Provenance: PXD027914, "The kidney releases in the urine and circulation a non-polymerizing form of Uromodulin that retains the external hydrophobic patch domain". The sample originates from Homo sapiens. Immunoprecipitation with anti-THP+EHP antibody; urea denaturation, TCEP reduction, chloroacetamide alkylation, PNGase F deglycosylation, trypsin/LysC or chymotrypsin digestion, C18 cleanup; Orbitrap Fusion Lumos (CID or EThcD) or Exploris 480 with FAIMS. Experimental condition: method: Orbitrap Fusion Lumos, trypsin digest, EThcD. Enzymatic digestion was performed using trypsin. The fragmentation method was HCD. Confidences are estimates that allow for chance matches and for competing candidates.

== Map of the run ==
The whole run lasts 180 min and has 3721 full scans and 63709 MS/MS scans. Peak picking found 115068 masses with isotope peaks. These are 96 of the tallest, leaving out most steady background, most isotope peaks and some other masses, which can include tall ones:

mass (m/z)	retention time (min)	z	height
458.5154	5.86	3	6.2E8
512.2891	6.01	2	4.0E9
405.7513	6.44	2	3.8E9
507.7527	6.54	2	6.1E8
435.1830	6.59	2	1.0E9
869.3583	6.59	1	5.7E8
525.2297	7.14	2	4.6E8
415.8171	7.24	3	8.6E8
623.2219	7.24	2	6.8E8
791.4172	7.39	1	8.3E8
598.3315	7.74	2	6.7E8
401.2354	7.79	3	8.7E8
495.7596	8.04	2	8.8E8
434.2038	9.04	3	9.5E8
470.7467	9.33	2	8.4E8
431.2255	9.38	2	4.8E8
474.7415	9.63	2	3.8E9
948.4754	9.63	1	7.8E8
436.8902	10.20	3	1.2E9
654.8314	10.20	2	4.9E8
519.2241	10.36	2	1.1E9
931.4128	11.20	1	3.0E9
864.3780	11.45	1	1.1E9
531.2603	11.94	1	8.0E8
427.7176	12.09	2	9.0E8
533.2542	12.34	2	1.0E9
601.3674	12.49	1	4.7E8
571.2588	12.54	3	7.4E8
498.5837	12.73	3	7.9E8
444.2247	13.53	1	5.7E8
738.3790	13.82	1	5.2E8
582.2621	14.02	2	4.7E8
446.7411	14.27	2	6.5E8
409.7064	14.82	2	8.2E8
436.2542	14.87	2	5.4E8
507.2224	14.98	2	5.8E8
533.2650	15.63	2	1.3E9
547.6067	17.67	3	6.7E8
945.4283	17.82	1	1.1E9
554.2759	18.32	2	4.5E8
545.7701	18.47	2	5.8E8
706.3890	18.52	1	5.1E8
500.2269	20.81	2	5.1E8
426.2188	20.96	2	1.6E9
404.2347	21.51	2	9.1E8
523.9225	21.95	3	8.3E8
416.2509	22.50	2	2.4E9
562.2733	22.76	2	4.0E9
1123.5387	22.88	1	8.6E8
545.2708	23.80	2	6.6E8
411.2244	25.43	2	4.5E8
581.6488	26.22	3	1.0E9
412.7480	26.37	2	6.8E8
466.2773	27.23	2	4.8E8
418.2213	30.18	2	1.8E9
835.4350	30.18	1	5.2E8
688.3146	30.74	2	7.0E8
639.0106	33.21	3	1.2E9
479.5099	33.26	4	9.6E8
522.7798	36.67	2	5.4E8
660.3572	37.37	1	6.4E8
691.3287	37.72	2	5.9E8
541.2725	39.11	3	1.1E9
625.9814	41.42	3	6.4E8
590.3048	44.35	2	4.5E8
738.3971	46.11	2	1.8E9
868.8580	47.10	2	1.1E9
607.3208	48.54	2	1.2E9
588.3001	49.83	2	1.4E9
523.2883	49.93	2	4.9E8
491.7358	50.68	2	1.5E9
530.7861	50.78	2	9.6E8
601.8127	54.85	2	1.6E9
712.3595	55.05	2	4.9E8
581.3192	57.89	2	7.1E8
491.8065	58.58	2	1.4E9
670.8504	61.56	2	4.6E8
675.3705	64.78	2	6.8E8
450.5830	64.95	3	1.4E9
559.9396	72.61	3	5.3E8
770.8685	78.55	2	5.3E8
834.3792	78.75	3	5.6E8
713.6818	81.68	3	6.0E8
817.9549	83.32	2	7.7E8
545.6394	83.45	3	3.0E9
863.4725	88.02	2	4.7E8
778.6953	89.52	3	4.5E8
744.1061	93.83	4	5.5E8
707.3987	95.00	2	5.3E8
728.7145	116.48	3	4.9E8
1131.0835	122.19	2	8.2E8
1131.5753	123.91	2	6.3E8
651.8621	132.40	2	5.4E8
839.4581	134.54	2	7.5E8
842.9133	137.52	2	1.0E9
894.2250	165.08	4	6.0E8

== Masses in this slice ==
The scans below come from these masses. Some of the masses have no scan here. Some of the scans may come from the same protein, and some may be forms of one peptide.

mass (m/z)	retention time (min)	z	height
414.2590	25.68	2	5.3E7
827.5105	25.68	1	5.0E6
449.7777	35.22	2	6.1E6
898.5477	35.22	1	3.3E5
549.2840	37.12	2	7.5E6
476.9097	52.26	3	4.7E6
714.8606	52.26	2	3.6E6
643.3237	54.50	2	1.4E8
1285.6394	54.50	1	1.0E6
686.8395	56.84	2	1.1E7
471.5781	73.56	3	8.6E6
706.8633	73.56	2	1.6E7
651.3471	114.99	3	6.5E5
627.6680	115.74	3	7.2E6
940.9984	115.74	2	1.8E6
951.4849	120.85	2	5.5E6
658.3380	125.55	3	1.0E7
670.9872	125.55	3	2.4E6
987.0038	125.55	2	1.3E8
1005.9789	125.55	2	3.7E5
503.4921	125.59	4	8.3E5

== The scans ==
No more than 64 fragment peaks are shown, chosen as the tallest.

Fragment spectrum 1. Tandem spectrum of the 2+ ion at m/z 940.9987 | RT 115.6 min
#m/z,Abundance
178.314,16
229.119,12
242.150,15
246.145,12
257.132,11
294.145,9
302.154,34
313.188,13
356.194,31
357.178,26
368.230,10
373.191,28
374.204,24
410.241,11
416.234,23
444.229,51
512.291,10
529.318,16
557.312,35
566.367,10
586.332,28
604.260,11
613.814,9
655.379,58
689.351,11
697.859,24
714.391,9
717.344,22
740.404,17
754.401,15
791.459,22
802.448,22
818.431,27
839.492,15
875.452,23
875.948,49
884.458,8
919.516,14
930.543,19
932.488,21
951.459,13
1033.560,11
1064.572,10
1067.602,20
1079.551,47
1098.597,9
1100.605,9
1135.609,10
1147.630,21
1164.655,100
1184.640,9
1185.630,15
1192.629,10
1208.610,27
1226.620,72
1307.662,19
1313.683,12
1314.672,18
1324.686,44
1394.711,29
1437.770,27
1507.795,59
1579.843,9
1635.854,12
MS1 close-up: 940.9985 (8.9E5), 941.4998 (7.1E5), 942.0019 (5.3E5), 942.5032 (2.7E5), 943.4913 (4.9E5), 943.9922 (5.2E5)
Best candidate: GLMAALC[+57.0215]PHKFPAIQNL [99%]
Source protein: Monocyte differentiation antigen CD14 (CD14, P08571)
Annotation: 1164.655 is y10 | 1226.620 is b11 | 1507.795 is b14 | 655.379 is y6 | 444.229 is b5 | 1079.551 is b10 | 1324.686 is y11 | 557.312 is b6 | 302.154 is b3 | 356.194 is y3-H2O | 1394.711 is b13 | 373.191 is b4 | 1208.610 is b11-H2O | 1437.770 is y12 | 818.431 is b15++ | 357.178 is y3-NH3 | 374.204 is y3 | 697.859 is b13++ | 416.234 is a5 | 875.452 is b16++ | 717.344 is b7 | 802.448 is y7 | 932.488 is precursor-NH3++ | 1147.630 is y10-NH3 | 1067.602 is y9 | 1307.662 is y11-NH3 | 930.543 is y8 | 529.318 is a6 | 754.401 is b14++ | 242.150 is internal-IQ | 313.188 is internal-AIQ | 951.459 is b9 | 1635.854 is b15 | 229.119 is y2-NH3 | 246.145 is y2 | 689.351 is b13-NH3++ | 410.241 is internal-PAIQ | 613.814 is b11++ | 1579.843 is y14

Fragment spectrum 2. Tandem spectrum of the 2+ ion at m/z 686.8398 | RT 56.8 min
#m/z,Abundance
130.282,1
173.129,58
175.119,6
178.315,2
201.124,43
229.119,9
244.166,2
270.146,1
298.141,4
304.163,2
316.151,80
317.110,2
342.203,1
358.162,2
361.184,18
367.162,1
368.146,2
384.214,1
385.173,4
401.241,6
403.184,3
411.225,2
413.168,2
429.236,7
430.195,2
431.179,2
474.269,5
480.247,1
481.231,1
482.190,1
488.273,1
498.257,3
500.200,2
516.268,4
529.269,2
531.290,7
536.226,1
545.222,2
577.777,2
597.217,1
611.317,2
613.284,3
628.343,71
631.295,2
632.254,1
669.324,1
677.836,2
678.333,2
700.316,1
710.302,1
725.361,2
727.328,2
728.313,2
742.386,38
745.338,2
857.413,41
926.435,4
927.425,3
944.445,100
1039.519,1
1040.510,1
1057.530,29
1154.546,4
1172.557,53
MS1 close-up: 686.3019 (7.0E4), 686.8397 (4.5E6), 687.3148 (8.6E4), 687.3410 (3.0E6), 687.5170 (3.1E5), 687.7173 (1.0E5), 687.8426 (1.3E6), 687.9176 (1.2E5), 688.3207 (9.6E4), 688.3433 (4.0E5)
Best candidate: SLDLSDNPGLGER [99%]
Source protein: Monocyte differentiation antigen CD14 (CD14, P08571)
Annotation: 944.445 is y9 | 316.151 is b3 | 628.343 is y6 | 173.129 is a2 | 1172.557 is y11 | 201.124 is b2 | 857.413 is y8 | 742.386 is y7 | 1057.530 is y10 | 361.184 is y3 | 229.119 is internal-LD | 531.290 is y5 | 429.236 is b4 | 401.241 is a4 | 175.119 is y1 | 474.269 is y4 | 298.141 is b3-H2O | 926.435 is y9-H2O | 516.268 is b5 | 1154.546 is y11-H2O | 498.257 is b5-H2O | 927.425 is y9-NH3 | 613.284 is b6-H2O | 745.338 is b7 | 678.333 is precursor-NH3++ | 431.179 is internal-DLSD | 631.295 is b6 | 677.836 is precursor-H2O++ | 317.110 is internal-SDN | 577.777 is y11-H2O++ | 304.163 is y2 | 728.313 is b7-NH3 | 611.317 is y6-NH3 | 725.361 is y7-NH3 | 529.269 is y10++ | 727.328 is b7-H2O | 430.195 is internal-LSDN | 411.225 is b4-H2O | 1040.510 is y10-NH3 | 1039.519 is y10-H2O | 488.273 is a5 | 342.203 is internal-LDL

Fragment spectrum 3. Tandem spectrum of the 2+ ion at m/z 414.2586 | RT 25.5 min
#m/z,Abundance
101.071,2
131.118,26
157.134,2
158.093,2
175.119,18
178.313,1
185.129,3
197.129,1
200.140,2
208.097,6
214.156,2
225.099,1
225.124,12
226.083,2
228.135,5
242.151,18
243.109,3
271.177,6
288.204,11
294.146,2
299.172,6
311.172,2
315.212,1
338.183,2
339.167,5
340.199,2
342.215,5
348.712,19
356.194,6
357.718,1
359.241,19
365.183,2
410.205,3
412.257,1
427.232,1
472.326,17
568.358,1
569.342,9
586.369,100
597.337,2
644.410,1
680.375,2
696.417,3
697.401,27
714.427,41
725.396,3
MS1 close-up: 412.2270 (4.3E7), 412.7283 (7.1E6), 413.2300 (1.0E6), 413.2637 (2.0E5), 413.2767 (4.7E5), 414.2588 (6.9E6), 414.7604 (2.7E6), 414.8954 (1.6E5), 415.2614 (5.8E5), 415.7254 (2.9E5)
Best candidate: IQNLALR [99%]
Source protein: Monocyte differentiation antigen CD14 (CD14, P08571)
Annotation: 586.369 is y5 | 714.427 is y6 | 697.401 is y6-NH3 | 359.241 is y3 | 175.119 is y1 | 242.151 is b2 | 472.326 is y4 | 225.124 is b2-NH3 | 288.204 is y2 | 569.342 is y5-NH3 | 299.172 is internal-NLA | 356.194 is b3 | 271.177 is y2-NH3 | 228.135 is internal-NL | 339.167 is b3-NH3 | 342.215 is y3-NH3 | 243.109 is internal-QN | 185.129 is internal-LA | 200.140 is internal-NL-CO | 158.093 is y1-NH3 | 214.156 is a2 | 157.134 is internal-LA-CO | 101.071 is Q immonium | 338.183 is b3-H2O | 412.257 is internal-NLAL | 427.232 is internal-QNLA | 357.718 is y6++

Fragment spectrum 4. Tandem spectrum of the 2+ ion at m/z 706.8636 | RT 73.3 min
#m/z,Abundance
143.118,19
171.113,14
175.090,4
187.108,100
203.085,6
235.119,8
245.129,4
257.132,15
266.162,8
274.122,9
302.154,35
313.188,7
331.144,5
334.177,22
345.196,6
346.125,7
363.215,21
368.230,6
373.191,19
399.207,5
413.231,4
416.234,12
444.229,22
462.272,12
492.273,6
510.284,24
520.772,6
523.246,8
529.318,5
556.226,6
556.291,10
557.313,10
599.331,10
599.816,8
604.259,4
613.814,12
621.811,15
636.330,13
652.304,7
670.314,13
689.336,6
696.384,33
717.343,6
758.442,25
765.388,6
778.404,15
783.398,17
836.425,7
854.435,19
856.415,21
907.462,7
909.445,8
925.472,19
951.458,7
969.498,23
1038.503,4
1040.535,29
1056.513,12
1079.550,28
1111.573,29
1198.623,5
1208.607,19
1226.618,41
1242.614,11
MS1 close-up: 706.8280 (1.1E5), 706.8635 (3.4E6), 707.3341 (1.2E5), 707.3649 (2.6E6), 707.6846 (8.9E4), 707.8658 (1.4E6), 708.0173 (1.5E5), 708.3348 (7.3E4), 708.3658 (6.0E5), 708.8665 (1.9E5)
Against scan 1, the neutral mass is about 468.27 Da lighter. The peaks in common include scan 1's b4, b5, b6, b7, b9, b10, b11 and b11++. Moved by the same mass: that scan's y6 to 187.108 (y2 here), y7 to 334.177 (y3 here), y8 to 462.272 (y4 here), y9 to 599.331 (y5 here), y10 to 696.384 (y6 here).
Best candidate: GLMAALC[+57.0215]PHKFPA [99%]
Source protein: Monocyte differentiation antigen CD14 (CD14, P08571)
Annotation: 187.108 is y2 | 1226.618 is b11 | 302.154 is b3 | 696.384 is y6 | 1040.535 is y9 | 1111.573 is y10 | 1079.550 is b10 | 510.284 is internal-PHKF | 969.498 is y8 | 444.229 is b5 | 334.177 is y3 | 363.215 is internal-PHK | 856.415 is y7 | 1208.607 is b11-H2O | 143.118 is a2 | 373.191 is b4 | 621.811 is y11++ | 171.113 is b2 | 416.234 is a5 | 613.814 is b11++ | 462.272 is y4 | 1242.614 is y11 | 556.291 is y10++ | 599.331 is y5 | 557.313 is b6 | 274.122 is internal-LC[+57.0215] | 266.162 is internal-HK | 235.119 is internal-PH | 523.246 is internal-C[+57.0215]PHK | 951.458 is b9 | 203.085 is internal-MA | 520.772 is y9++ | 717.343 is b7 | 345.196 is a4 | 529.318 is a6 | 1198.623 is a11 | 245.129 is internal-FP | 175.090 is internal-MA-CO | 413.231 is internal-HKF

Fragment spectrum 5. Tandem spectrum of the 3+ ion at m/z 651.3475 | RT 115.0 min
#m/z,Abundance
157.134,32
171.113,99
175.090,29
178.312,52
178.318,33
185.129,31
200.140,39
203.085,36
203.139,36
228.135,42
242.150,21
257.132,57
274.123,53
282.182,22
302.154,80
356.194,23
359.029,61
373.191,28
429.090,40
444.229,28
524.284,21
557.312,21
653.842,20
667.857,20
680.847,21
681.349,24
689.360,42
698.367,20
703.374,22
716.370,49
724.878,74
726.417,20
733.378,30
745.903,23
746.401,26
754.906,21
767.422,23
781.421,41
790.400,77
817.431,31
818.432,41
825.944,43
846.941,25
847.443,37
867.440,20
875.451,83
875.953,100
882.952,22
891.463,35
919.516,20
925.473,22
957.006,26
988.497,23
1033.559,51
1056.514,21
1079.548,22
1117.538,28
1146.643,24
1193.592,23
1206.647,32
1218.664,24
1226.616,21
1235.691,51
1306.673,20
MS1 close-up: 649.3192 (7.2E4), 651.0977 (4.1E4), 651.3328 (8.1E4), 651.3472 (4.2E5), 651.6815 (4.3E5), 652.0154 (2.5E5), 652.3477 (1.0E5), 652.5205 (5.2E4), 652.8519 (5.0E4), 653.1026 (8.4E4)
Against scan 1, the neutral mass is about 71.04 Da heavier. Recurring here: scan 1's b3, b4, b5, b6, b10, b11, b15++ and b16++. Moved by the same mass: scan 1's y6 to 726.417 (y7 here), y10 to 1235.691 (y11 here).
Best candidate: GLMAALC[+57.0215]PHKFPAIQNLA [99%]
Source protein: Monocyte differentiation antigen CD14 (CD14, P08571)
Annotation: 875.953 is b16++ isotope | 171.113 is b2 | 875.451 is b16++ | 302.154 is b3 | 274.123 is internal-MAA | 1235.691 is y11 | 825.944 is y15++ | 818.432 is b15++ | 203.139 is y2 | 891.463 is y16++ | 185.129 is y2-H2O | 817.431 is y15-NH3++ | 444.229 is b5 | 373.191 is b4 | 1218.664 is y11-NH3 | 356.194 is internal-IQN | 1079.548 is b10 | 282.182 is internal-PAI | 882.952 is y16-NH3++ | 1226.616 is b11 | 557.312 is b6 | 524.284 is internal-PAIQN | 754.906 is y13++ | 698.367 is y12++ | 726.417 is y7

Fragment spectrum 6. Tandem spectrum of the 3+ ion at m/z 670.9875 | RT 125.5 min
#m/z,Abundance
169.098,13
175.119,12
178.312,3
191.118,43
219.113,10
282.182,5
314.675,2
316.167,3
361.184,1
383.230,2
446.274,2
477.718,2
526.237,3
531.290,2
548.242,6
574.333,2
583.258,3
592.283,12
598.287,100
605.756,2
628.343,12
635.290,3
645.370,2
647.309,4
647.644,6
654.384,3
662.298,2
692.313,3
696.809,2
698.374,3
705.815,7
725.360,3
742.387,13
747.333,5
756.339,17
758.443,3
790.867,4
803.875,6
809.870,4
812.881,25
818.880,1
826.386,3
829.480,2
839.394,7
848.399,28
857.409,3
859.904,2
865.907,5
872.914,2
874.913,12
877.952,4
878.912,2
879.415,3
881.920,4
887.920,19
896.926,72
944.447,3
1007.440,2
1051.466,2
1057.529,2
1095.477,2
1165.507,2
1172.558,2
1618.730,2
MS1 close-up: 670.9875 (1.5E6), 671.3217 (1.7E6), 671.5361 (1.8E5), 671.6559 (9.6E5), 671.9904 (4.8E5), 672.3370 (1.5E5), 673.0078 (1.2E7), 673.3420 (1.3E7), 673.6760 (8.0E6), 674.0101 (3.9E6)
Against scan 2, the neutral mass is about 638.28 Da heavier. Recurring here: scan 2's y1, y3, y5, y6, y7, y8, y9 and y10. Shifted by that mass, divided by the ion's charge: that scan's y10++ to 848.399 (y16++ here).
Best candidate: AFPALTSLDLSDNPGLGER and a calcium ion in place of two protons (+37.947 Da), position not fixed by the fragments [90%]
Source protein: Monocyte differentiation antigen CD14 (CD14, P08571)
Annotation: 598.287 is y17+++ | 896.926 is y17++ | 191.118 is a2 | 848.399 is y16++ | 812.881 is y15++ | 887.920 is y17-H2O++ | 756.339 is y14++ | 742.387 is y7 | 169.098 is internal-PA | 175.119 is y1 | 628.343 is y6 | 219.113 is b2 | 705.815 is y13++ | 647.644 is y18+++ isotope | 803.875 is y15-H2O++ | 747.333 is y14-H2O++ | 282.182 is internal-PAL | 647.309 is y18+++ | 725.360 is y7-NH3 | 944.447 is y9 | 316.167 is b3 | 857.409 is y8 | 1057.529 is y10 | 314.675 is y6++ | 696.809 is y13-H2O++ | 531.290 is y5 | 605.756 is y11++ | 662.298 is y12++ | 383.230 is internal-PALT | 361.184 is y3

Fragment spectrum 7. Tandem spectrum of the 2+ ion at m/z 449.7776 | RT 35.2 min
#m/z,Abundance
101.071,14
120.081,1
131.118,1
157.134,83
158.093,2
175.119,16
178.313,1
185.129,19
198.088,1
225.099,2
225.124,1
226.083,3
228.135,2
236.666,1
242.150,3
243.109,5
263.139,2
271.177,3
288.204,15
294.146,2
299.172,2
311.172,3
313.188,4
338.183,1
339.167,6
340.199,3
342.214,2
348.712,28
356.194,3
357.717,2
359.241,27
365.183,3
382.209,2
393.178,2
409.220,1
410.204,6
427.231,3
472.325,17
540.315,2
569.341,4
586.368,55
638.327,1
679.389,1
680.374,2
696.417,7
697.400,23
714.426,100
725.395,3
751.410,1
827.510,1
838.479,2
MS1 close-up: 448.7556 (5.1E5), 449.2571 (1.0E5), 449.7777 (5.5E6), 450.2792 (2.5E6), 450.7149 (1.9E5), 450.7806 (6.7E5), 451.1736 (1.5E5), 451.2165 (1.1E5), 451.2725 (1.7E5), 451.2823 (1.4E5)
Against scan 3, the neutral mass is about 71.04 Da heavier. The peaks in common include scan 3's y1, y2, y3, y4, y5, y6 and y6++. Shifted by that mass: that scan's b2 to 313.188 (b3 here), b3 to 427.231 (b4 here).
Best candidate: AIQNLALR [99%]
Source protein: Monocyte differentiation antigen CD14 (CD14, P08571)
Annotation: 714.426 is y6 | 157.134 is a2 | 586.368 is y5 | 359.241 is y3 | 697.400 is y6-NH3 | 185.129 is b2 | 472.325 is y4 | 175.119 is y1 | 288.204 is y2 | 101.071 is Q immonium | 410.204 is b4-NH3 | 243.109 is internal-QN | 569.341 is y5-NH3 | 313.188 is b3 | 427.231 is b4 | 356.194 is internal-IQN | 242.150 is internal-IQ | 271.177 is y2-NH3 | 357.717 is y6++ | 299.172 is internal-NLA | 342.214 is y3-NH3 | 540.315 is b5 | 228.135 is internal-NL | 158.093 is y1-NH3 | 827.510 is y7 | 409.220 is b4-H2O | 236.666 is y4++

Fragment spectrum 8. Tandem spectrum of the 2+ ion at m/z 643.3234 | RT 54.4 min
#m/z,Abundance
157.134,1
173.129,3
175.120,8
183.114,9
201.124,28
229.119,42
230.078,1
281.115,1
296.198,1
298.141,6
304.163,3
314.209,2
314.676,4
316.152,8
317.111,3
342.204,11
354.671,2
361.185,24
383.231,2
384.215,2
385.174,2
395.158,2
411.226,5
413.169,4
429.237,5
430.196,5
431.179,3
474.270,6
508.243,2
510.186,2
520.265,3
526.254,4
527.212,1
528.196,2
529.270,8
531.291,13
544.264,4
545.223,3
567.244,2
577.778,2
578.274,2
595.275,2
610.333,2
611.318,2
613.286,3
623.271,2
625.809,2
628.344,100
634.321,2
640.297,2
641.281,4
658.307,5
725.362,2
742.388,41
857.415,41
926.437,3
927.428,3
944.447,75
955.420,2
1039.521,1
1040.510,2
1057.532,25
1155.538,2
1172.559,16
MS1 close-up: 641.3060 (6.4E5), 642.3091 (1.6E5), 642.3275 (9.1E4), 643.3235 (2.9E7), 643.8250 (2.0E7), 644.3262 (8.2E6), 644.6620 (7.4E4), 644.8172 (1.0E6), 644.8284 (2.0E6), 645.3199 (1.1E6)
Compared with scan 2, the neutral mass is about 87.03 Da lighter. Recurring here: that scan's y5, y6, y7, y8, y9, y10, y10++ and y11. Moved by the same mass: that scan's b3 to 229.119 (b2 here), b4 to 342.204 (b3 here), b5 to 429.237 (b4 here), b6 to 544.264 (b5 here), b7 to 658.307 (b6 here).
Best candidate: LDLSDNPGLGER [99%]
Source protein: Monocyte differentiation antigen CD14 (CD14, P08571)
Annotation: 628.344 is y6 | 944.447 is y9 | 229.119 is b2 | 742.388 is y7 | 857.415 is y8 | 201.124 is a2 | 1057.532 is y10 | 361.185 is y3 | 1172.559 is y11 | 531.291 is y5 | 342.204 is b3 | 316.152 is internal-DLS | 175.120 is y1 | 529.270 is y10++ | 474.270 is y4 | 298.141 is internal-DLS-H2O | 430.196 is internal-LSDN | 411.226 is b4-H2O | 658.307 is b6 | 429.237 is b4 | 544.264 is b5 | 314.676 is y6++ | 526.254 is b5-H2O | 641.281 is b6-NH3 | 317.111 is internal-SDN | 926.437 is y9-H2O | 431.179 is internal-DLSD | 927.428 is y9-NH3 | 304.163 is y2 | 520.265 is y10-H2O++ | 634.321 is precursor-H2O++ | 611.318 is y6-NH3 | 725.362 is y7-NH3 | 314.209 is a3 | 640.297 is b6-H2O | 1155.538 is y11-NH3 | 1040.510 is y10-NH3 | 610.333 is y6-H2O | 578.274 is y11-NH3++ | 577.778 is y11-H2O++ | 230.078 is internal-DN | 1039.521 is y10-H2O

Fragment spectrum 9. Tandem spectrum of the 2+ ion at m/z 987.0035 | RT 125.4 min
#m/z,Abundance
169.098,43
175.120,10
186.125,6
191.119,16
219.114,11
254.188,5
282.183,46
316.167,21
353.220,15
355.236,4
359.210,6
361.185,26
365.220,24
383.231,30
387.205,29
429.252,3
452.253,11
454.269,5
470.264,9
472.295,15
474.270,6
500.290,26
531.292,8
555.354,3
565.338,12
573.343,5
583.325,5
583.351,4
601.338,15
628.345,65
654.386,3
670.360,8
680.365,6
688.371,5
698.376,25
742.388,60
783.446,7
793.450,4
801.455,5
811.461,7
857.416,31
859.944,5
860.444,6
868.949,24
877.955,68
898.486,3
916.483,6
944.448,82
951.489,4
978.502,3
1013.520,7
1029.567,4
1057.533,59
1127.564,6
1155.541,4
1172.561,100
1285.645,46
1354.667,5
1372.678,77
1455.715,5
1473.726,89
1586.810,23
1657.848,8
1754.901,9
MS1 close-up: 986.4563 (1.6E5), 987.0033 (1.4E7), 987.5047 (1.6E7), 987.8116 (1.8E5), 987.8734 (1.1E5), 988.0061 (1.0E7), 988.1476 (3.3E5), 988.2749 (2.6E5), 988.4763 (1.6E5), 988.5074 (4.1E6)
Against scan 6, this peptide measures about 37.95 Da lighter. Shared peaks include scan 6's y1, y3, y5, y6, y7, y8, y9 and y10. Moved by the same mass, divided by the ion's charge: scan 6's y17++ to 877.955.
Best candidate: AFPALTSLDLSDNPGLGER [99%]
Source protein: Monocyte differentiation antigen CD14 (CD14, P08571)
Annotation: 1172.561 is y11 | 1473.726 is y14 | 944.448 is y9 | 1372.678 is y13 | 877.955 is y17++ | 628.345 is y6 | 742.388 is y7 | 1057.533 is y10 | 282.183 is internal-PAL | 1285.645 is y12 | 169.098 is internal-PA | 857.416 is y8 | 383.231 is internal-PALT | 387.205 is b4 | 361.185 is y3 | 500.290 is b5 | 868.949 is y17-H2O++ | 1586.810 is y15 | 316.167 is b3 | 191.119 is a2 | 472.295 is a5 | 601.338 is b6 | 219.114 is b2 | 175.120 is y1 | 1754.901 is y17 | 470.264 is internal-PALTS | 670.360 is b7-H2O | 1657.848 is y16 | 531.292 is y5 | 783.446 is b8-H2O | 916.483 is b9 | 474.270 is y4 | 359.210 is a4 | 1455.715 is y14-H2O | 573.343 is a6 | 688.371 is b7 | 583.325 is b6-H2O | 801.455 is b8 | 1354.667 is y13-H2O | 583.351 is internal-PALTSL | 1155.541 is y11-NH3 | 1029.567 is b10 | 951.489 is y18++ | 429.252 is internal-FPAL | 978.502 is precursor-NH3++

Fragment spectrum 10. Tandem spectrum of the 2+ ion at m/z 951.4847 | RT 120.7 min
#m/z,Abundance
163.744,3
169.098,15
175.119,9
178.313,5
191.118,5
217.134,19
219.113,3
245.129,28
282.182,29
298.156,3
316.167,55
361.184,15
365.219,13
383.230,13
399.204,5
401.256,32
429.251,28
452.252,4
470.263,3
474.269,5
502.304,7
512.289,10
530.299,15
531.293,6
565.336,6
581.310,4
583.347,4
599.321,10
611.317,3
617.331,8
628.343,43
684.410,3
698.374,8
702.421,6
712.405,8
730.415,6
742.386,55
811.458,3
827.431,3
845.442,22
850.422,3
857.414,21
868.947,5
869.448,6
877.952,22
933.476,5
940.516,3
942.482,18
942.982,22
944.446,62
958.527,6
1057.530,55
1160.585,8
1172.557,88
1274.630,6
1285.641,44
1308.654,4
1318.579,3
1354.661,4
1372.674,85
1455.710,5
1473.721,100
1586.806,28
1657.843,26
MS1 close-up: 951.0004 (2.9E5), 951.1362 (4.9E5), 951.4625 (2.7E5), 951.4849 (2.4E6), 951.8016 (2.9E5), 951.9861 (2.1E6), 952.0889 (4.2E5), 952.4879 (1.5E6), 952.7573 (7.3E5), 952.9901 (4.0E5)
Against scan 9, the neutral mass is about 71.04 Da lighter. Shared peaks include scan 9's y10, y11, y12, y13, y14, y15, y16 and y17++. Moved by the same mass: scan 9's b3 to 245.129 (b2 here), b4 to 316.167 (b3 here), b5 to 429.251 (b4 here), b6 to 530.299 (b5 here), b7 to 617.331 (b6 here).
Best candidate: FPALTSLDLSDNPGLGER [99%]
Source protein: Monocyte differentiation antigen CD14 (CD14, P08571)
Annotation: 1473.721 is y14 | 1172.557 is y11 | 1372.674 is y13 | 944.446 is y9 | 742.386 is y7 | 316.167 is b3 | 1057.530 is y10 | 1285.641 is y12 | 628.343 is y6 | 401.256 is a4 | 282.182 is internal-PAL | 429.251 is b4 | 245.129 is b2 | 1586.806 is y15 | 1657.843 is y16 | 942.982 is precursor-H2O++ isotope | 845.442 is b8 | 877.952 is y17++ | 857.414 is y8 | 217.134 is a2 | 942.482 is precursor-H2O++ | 361.184 is y3 | 169.098 is internal-PA | 530.299 is b5 | 383.230 is internal-PALT | 512.289 is b5-H2O | 599.321 is b6-H2O | 175.119 is y1 | 1160.585 is b11 | 712.405 is b7-H2O | 617.331 is b6 | 502.304 is a5 | 702.421 is a7 | 730.415 is b7 | 958.527 is b9 | 531.293 is y5 | 869.448 is y17-H2O++ isotope | 1274.630 is b12 | 868.947 is y17-H2O++ | 1455.710 is y14-H2O | 474.269 is y4 | 1354.661 is b13-NH3 | 583.347 is internal-PALTSL | 827.431 is b8-H2O | 298.156 is b3-H2O | 611.317 is y6-NH3 | 470.263 is internal-PALTS | 940.516 is b9-H2O

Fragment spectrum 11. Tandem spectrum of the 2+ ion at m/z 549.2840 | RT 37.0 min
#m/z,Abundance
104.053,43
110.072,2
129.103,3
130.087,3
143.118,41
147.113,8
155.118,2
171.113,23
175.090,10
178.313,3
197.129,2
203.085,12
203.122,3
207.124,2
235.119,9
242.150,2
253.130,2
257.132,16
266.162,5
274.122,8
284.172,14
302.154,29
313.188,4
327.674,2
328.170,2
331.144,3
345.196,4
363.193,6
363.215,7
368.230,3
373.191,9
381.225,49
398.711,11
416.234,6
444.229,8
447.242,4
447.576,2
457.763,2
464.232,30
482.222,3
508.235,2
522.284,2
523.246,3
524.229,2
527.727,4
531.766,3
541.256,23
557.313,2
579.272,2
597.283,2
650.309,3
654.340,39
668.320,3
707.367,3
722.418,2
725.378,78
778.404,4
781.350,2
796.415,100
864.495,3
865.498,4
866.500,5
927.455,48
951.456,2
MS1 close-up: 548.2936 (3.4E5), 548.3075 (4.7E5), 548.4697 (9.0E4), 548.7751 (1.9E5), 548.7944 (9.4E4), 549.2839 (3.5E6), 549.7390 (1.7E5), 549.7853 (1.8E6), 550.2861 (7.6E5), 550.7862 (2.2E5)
Against scan 4, the neutral mass is about 315.16 Da lighter. The peaks in common include that scan's b2, b3, b4, b5, b6 and b9. Moved by the same mass: scan 4's y4 to 147.113 (y1 here), y5 to 284.172 (y2 here), y6 to 381.225 (y3 here), y7 to 541.256 (y4 here), y8 to 654.340 (y5 here).
Best candidate: GLMAALC[+57.0215]PHK [99%]
Source protein: Monocyte differentiation antigen CD14 (CD14, P08571)
Annotation: 796.415 is y7 | 725.378 is y6 | 381.225 is y3 | 927.455 is y8 | 104.053 is M immonium | 143.118 is a2 | 654.340 is y5 | 464.232 is y8++ | 302.154 is b3 | 171.113 is b2 | 541.256 is y4 | 284.172 is y2 | 203.085 is internal-MA | 398.711 is y7++ | 175.090 is internal-MA-CO | 235.119 is internal-PH | 373.191 is b4 | 274.122 is internal-LC[+57.0215] | 147.113 is y1 | 444.229 is b5 | 363.215 is y3-H2O | 363.193 is y6++ | 416.234 is a5 | 266.162 is y2-H2O | 345.196 is a4 | 129.103 is y1-H2O | 523.246 is y4-H2O | 130.087 is y1-NH3 | 110.072 is H immonium | 524.229 is y4-NH3 | 951.456 is b9 | 327.674 is y5++ | 207.124 is internal-PH-CO | 557.313 is b6 | 508.235 is internal-LC[+57.0215]PH

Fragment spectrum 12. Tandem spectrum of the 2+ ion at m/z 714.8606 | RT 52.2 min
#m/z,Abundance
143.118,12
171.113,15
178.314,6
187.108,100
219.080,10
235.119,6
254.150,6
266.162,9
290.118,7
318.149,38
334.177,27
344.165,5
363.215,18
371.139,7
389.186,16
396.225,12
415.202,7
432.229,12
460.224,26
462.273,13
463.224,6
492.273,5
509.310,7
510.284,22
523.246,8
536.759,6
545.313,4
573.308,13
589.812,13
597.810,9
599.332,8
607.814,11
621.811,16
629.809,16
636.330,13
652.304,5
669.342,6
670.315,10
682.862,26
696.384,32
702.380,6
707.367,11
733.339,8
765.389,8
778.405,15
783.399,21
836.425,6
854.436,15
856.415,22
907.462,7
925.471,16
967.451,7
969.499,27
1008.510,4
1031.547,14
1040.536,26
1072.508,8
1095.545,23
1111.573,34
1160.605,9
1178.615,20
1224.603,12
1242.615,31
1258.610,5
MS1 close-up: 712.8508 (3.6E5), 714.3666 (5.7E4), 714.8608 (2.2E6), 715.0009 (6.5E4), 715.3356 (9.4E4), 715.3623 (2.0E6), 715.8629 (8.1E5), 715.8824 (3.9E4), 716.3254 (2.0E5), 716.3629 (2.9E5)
Against scan 4, the neutral mass is about 15.99 Da heavier. Shared peaks include scan 4's y3, y4, y5, y6, y7, y8, y9 and y10. Shifted by that mass: that scan's b3 to 318.149, b4 to 389.186, b5 to 460.224, b6 to 573.308, b7 to 733.339.
Best candidate: GLM[+15.9949]AALC[+57.0215]PHKFPA [99%]
Source protein: Monocyte differentiation antigen CD14 (CD14, P08571)
Annotation: 187.108 is y2 | 318.149 is b3 | 1111.573 is y10 | 696.384 is y6 | 1242.615 is b11 | 334.177 is y3 | 969.499 is y8 | 682.862 is precursor-CH4SO++ | 460.224 is b5 | 1040.536 is y9 | 1095.545 is b10 | 510.284 is internal-PHKF | 856.415 is y7 | 1178.615 is b11-CH4SO | 363.215 is internal-PHK | 389.186 is b4 | 621.811 is b11++ | 629.809 is y11++ | 171.113 is b2 | 1031.547 is b10-CH4SO | 573.308 is b6 | 462.273 is y4 | 143.118 is a2 | 1224.603 is b11-H2O | 432.229 is a5 | 396.225 is b5-CH4SO | 219.080 is internal-M[+15.9949]A | 266.162 is internal-HK | 597.810 is y11-CH4SO++ | 599.332 is y5 | 733.339 is b7 | 523.246 is internal-C[+57.0215]PHK | 967.451 is b9 | 509.310 is b6-CH4SO | 290.118 is internal-M[+15.9949]AA | 254.150 is b3-CH4SO | 235.119 is internal-PH | 669.342 is b7-CH4SO | 1258.610 is y11 | 545.313 is a6

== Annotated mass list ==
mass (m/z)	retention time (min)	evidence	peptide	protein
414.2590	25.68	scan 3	IQNLALR	CD14
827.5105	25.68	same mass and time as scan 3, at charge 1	IQNLALR	CD14
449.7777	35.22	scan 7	AIQNLALR	CD14
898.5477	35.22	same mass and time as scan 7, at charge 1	AIQNLALR	CD14
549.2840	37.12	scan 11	GLMAALC[+57.0215]PHK	CD14
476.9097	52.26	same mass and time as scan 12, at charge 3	GLM[+15.9949]AALC[+57.0215]PHKFPA	CD14
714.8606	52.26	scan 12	GLM[+15.9949]AALC[+57.0215]PHKFPA	CD14
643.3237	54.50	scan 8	LDLSDNPGLGER	CD14
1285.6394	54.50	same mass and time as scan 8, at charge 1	LDLSDNPGLGER	CD14
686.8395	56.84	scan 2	SLDLSDNPGLGER	CD14
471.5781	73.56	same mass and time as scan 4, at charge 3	GLMAALC[+57.0215]PHKFPA	CD14
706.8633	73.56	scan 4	GLMAALC[+57.0215]PHKFPA	CD14
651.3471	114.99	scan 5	GLMAALC[+57.0215]PHKFPAIQNLA	CD14
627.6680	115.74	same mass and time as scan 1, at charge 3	GLMAALC[+57.0215]PHKFPAIQNL	CD14
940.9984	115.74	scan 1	GLMAALC[+57.0215]PHKFPAIQNL	CD14
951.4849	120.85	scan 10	FPALTSLDLSDNPGLGER	CD14
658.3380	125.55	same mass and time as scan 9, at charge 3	AFPALTSLDLSDNPGLGER	CD14
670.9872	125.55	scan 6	AFPALTSLDLSDNPGLGER with a calcium ion in place of two protons (+37.947 Da); the site is not settled	CD14
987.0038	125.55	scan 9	AFPALTSLDLSDNPGLGER	CD14
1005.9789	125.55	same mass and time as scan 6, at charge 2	AFPALTSLDLSDNPGLGER + a calcium ion in place of two protons (+37.947 Da) (site open)	CD14
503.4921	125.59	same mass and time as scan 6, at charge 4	AFPALTSLDLSDNPGLGER with a calcium ion in place of two protons (+37.947 Da); the site is not settled	CD14

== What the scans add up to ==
- Scans 1, 2, 3, 4, 5, 6, 7, 8, 9, 10, 11 and 12: 10 peptides of Monocyte differentiation antigen CD14 (CD14, P08571). These scans cover residues 192-230 of its 375 residues.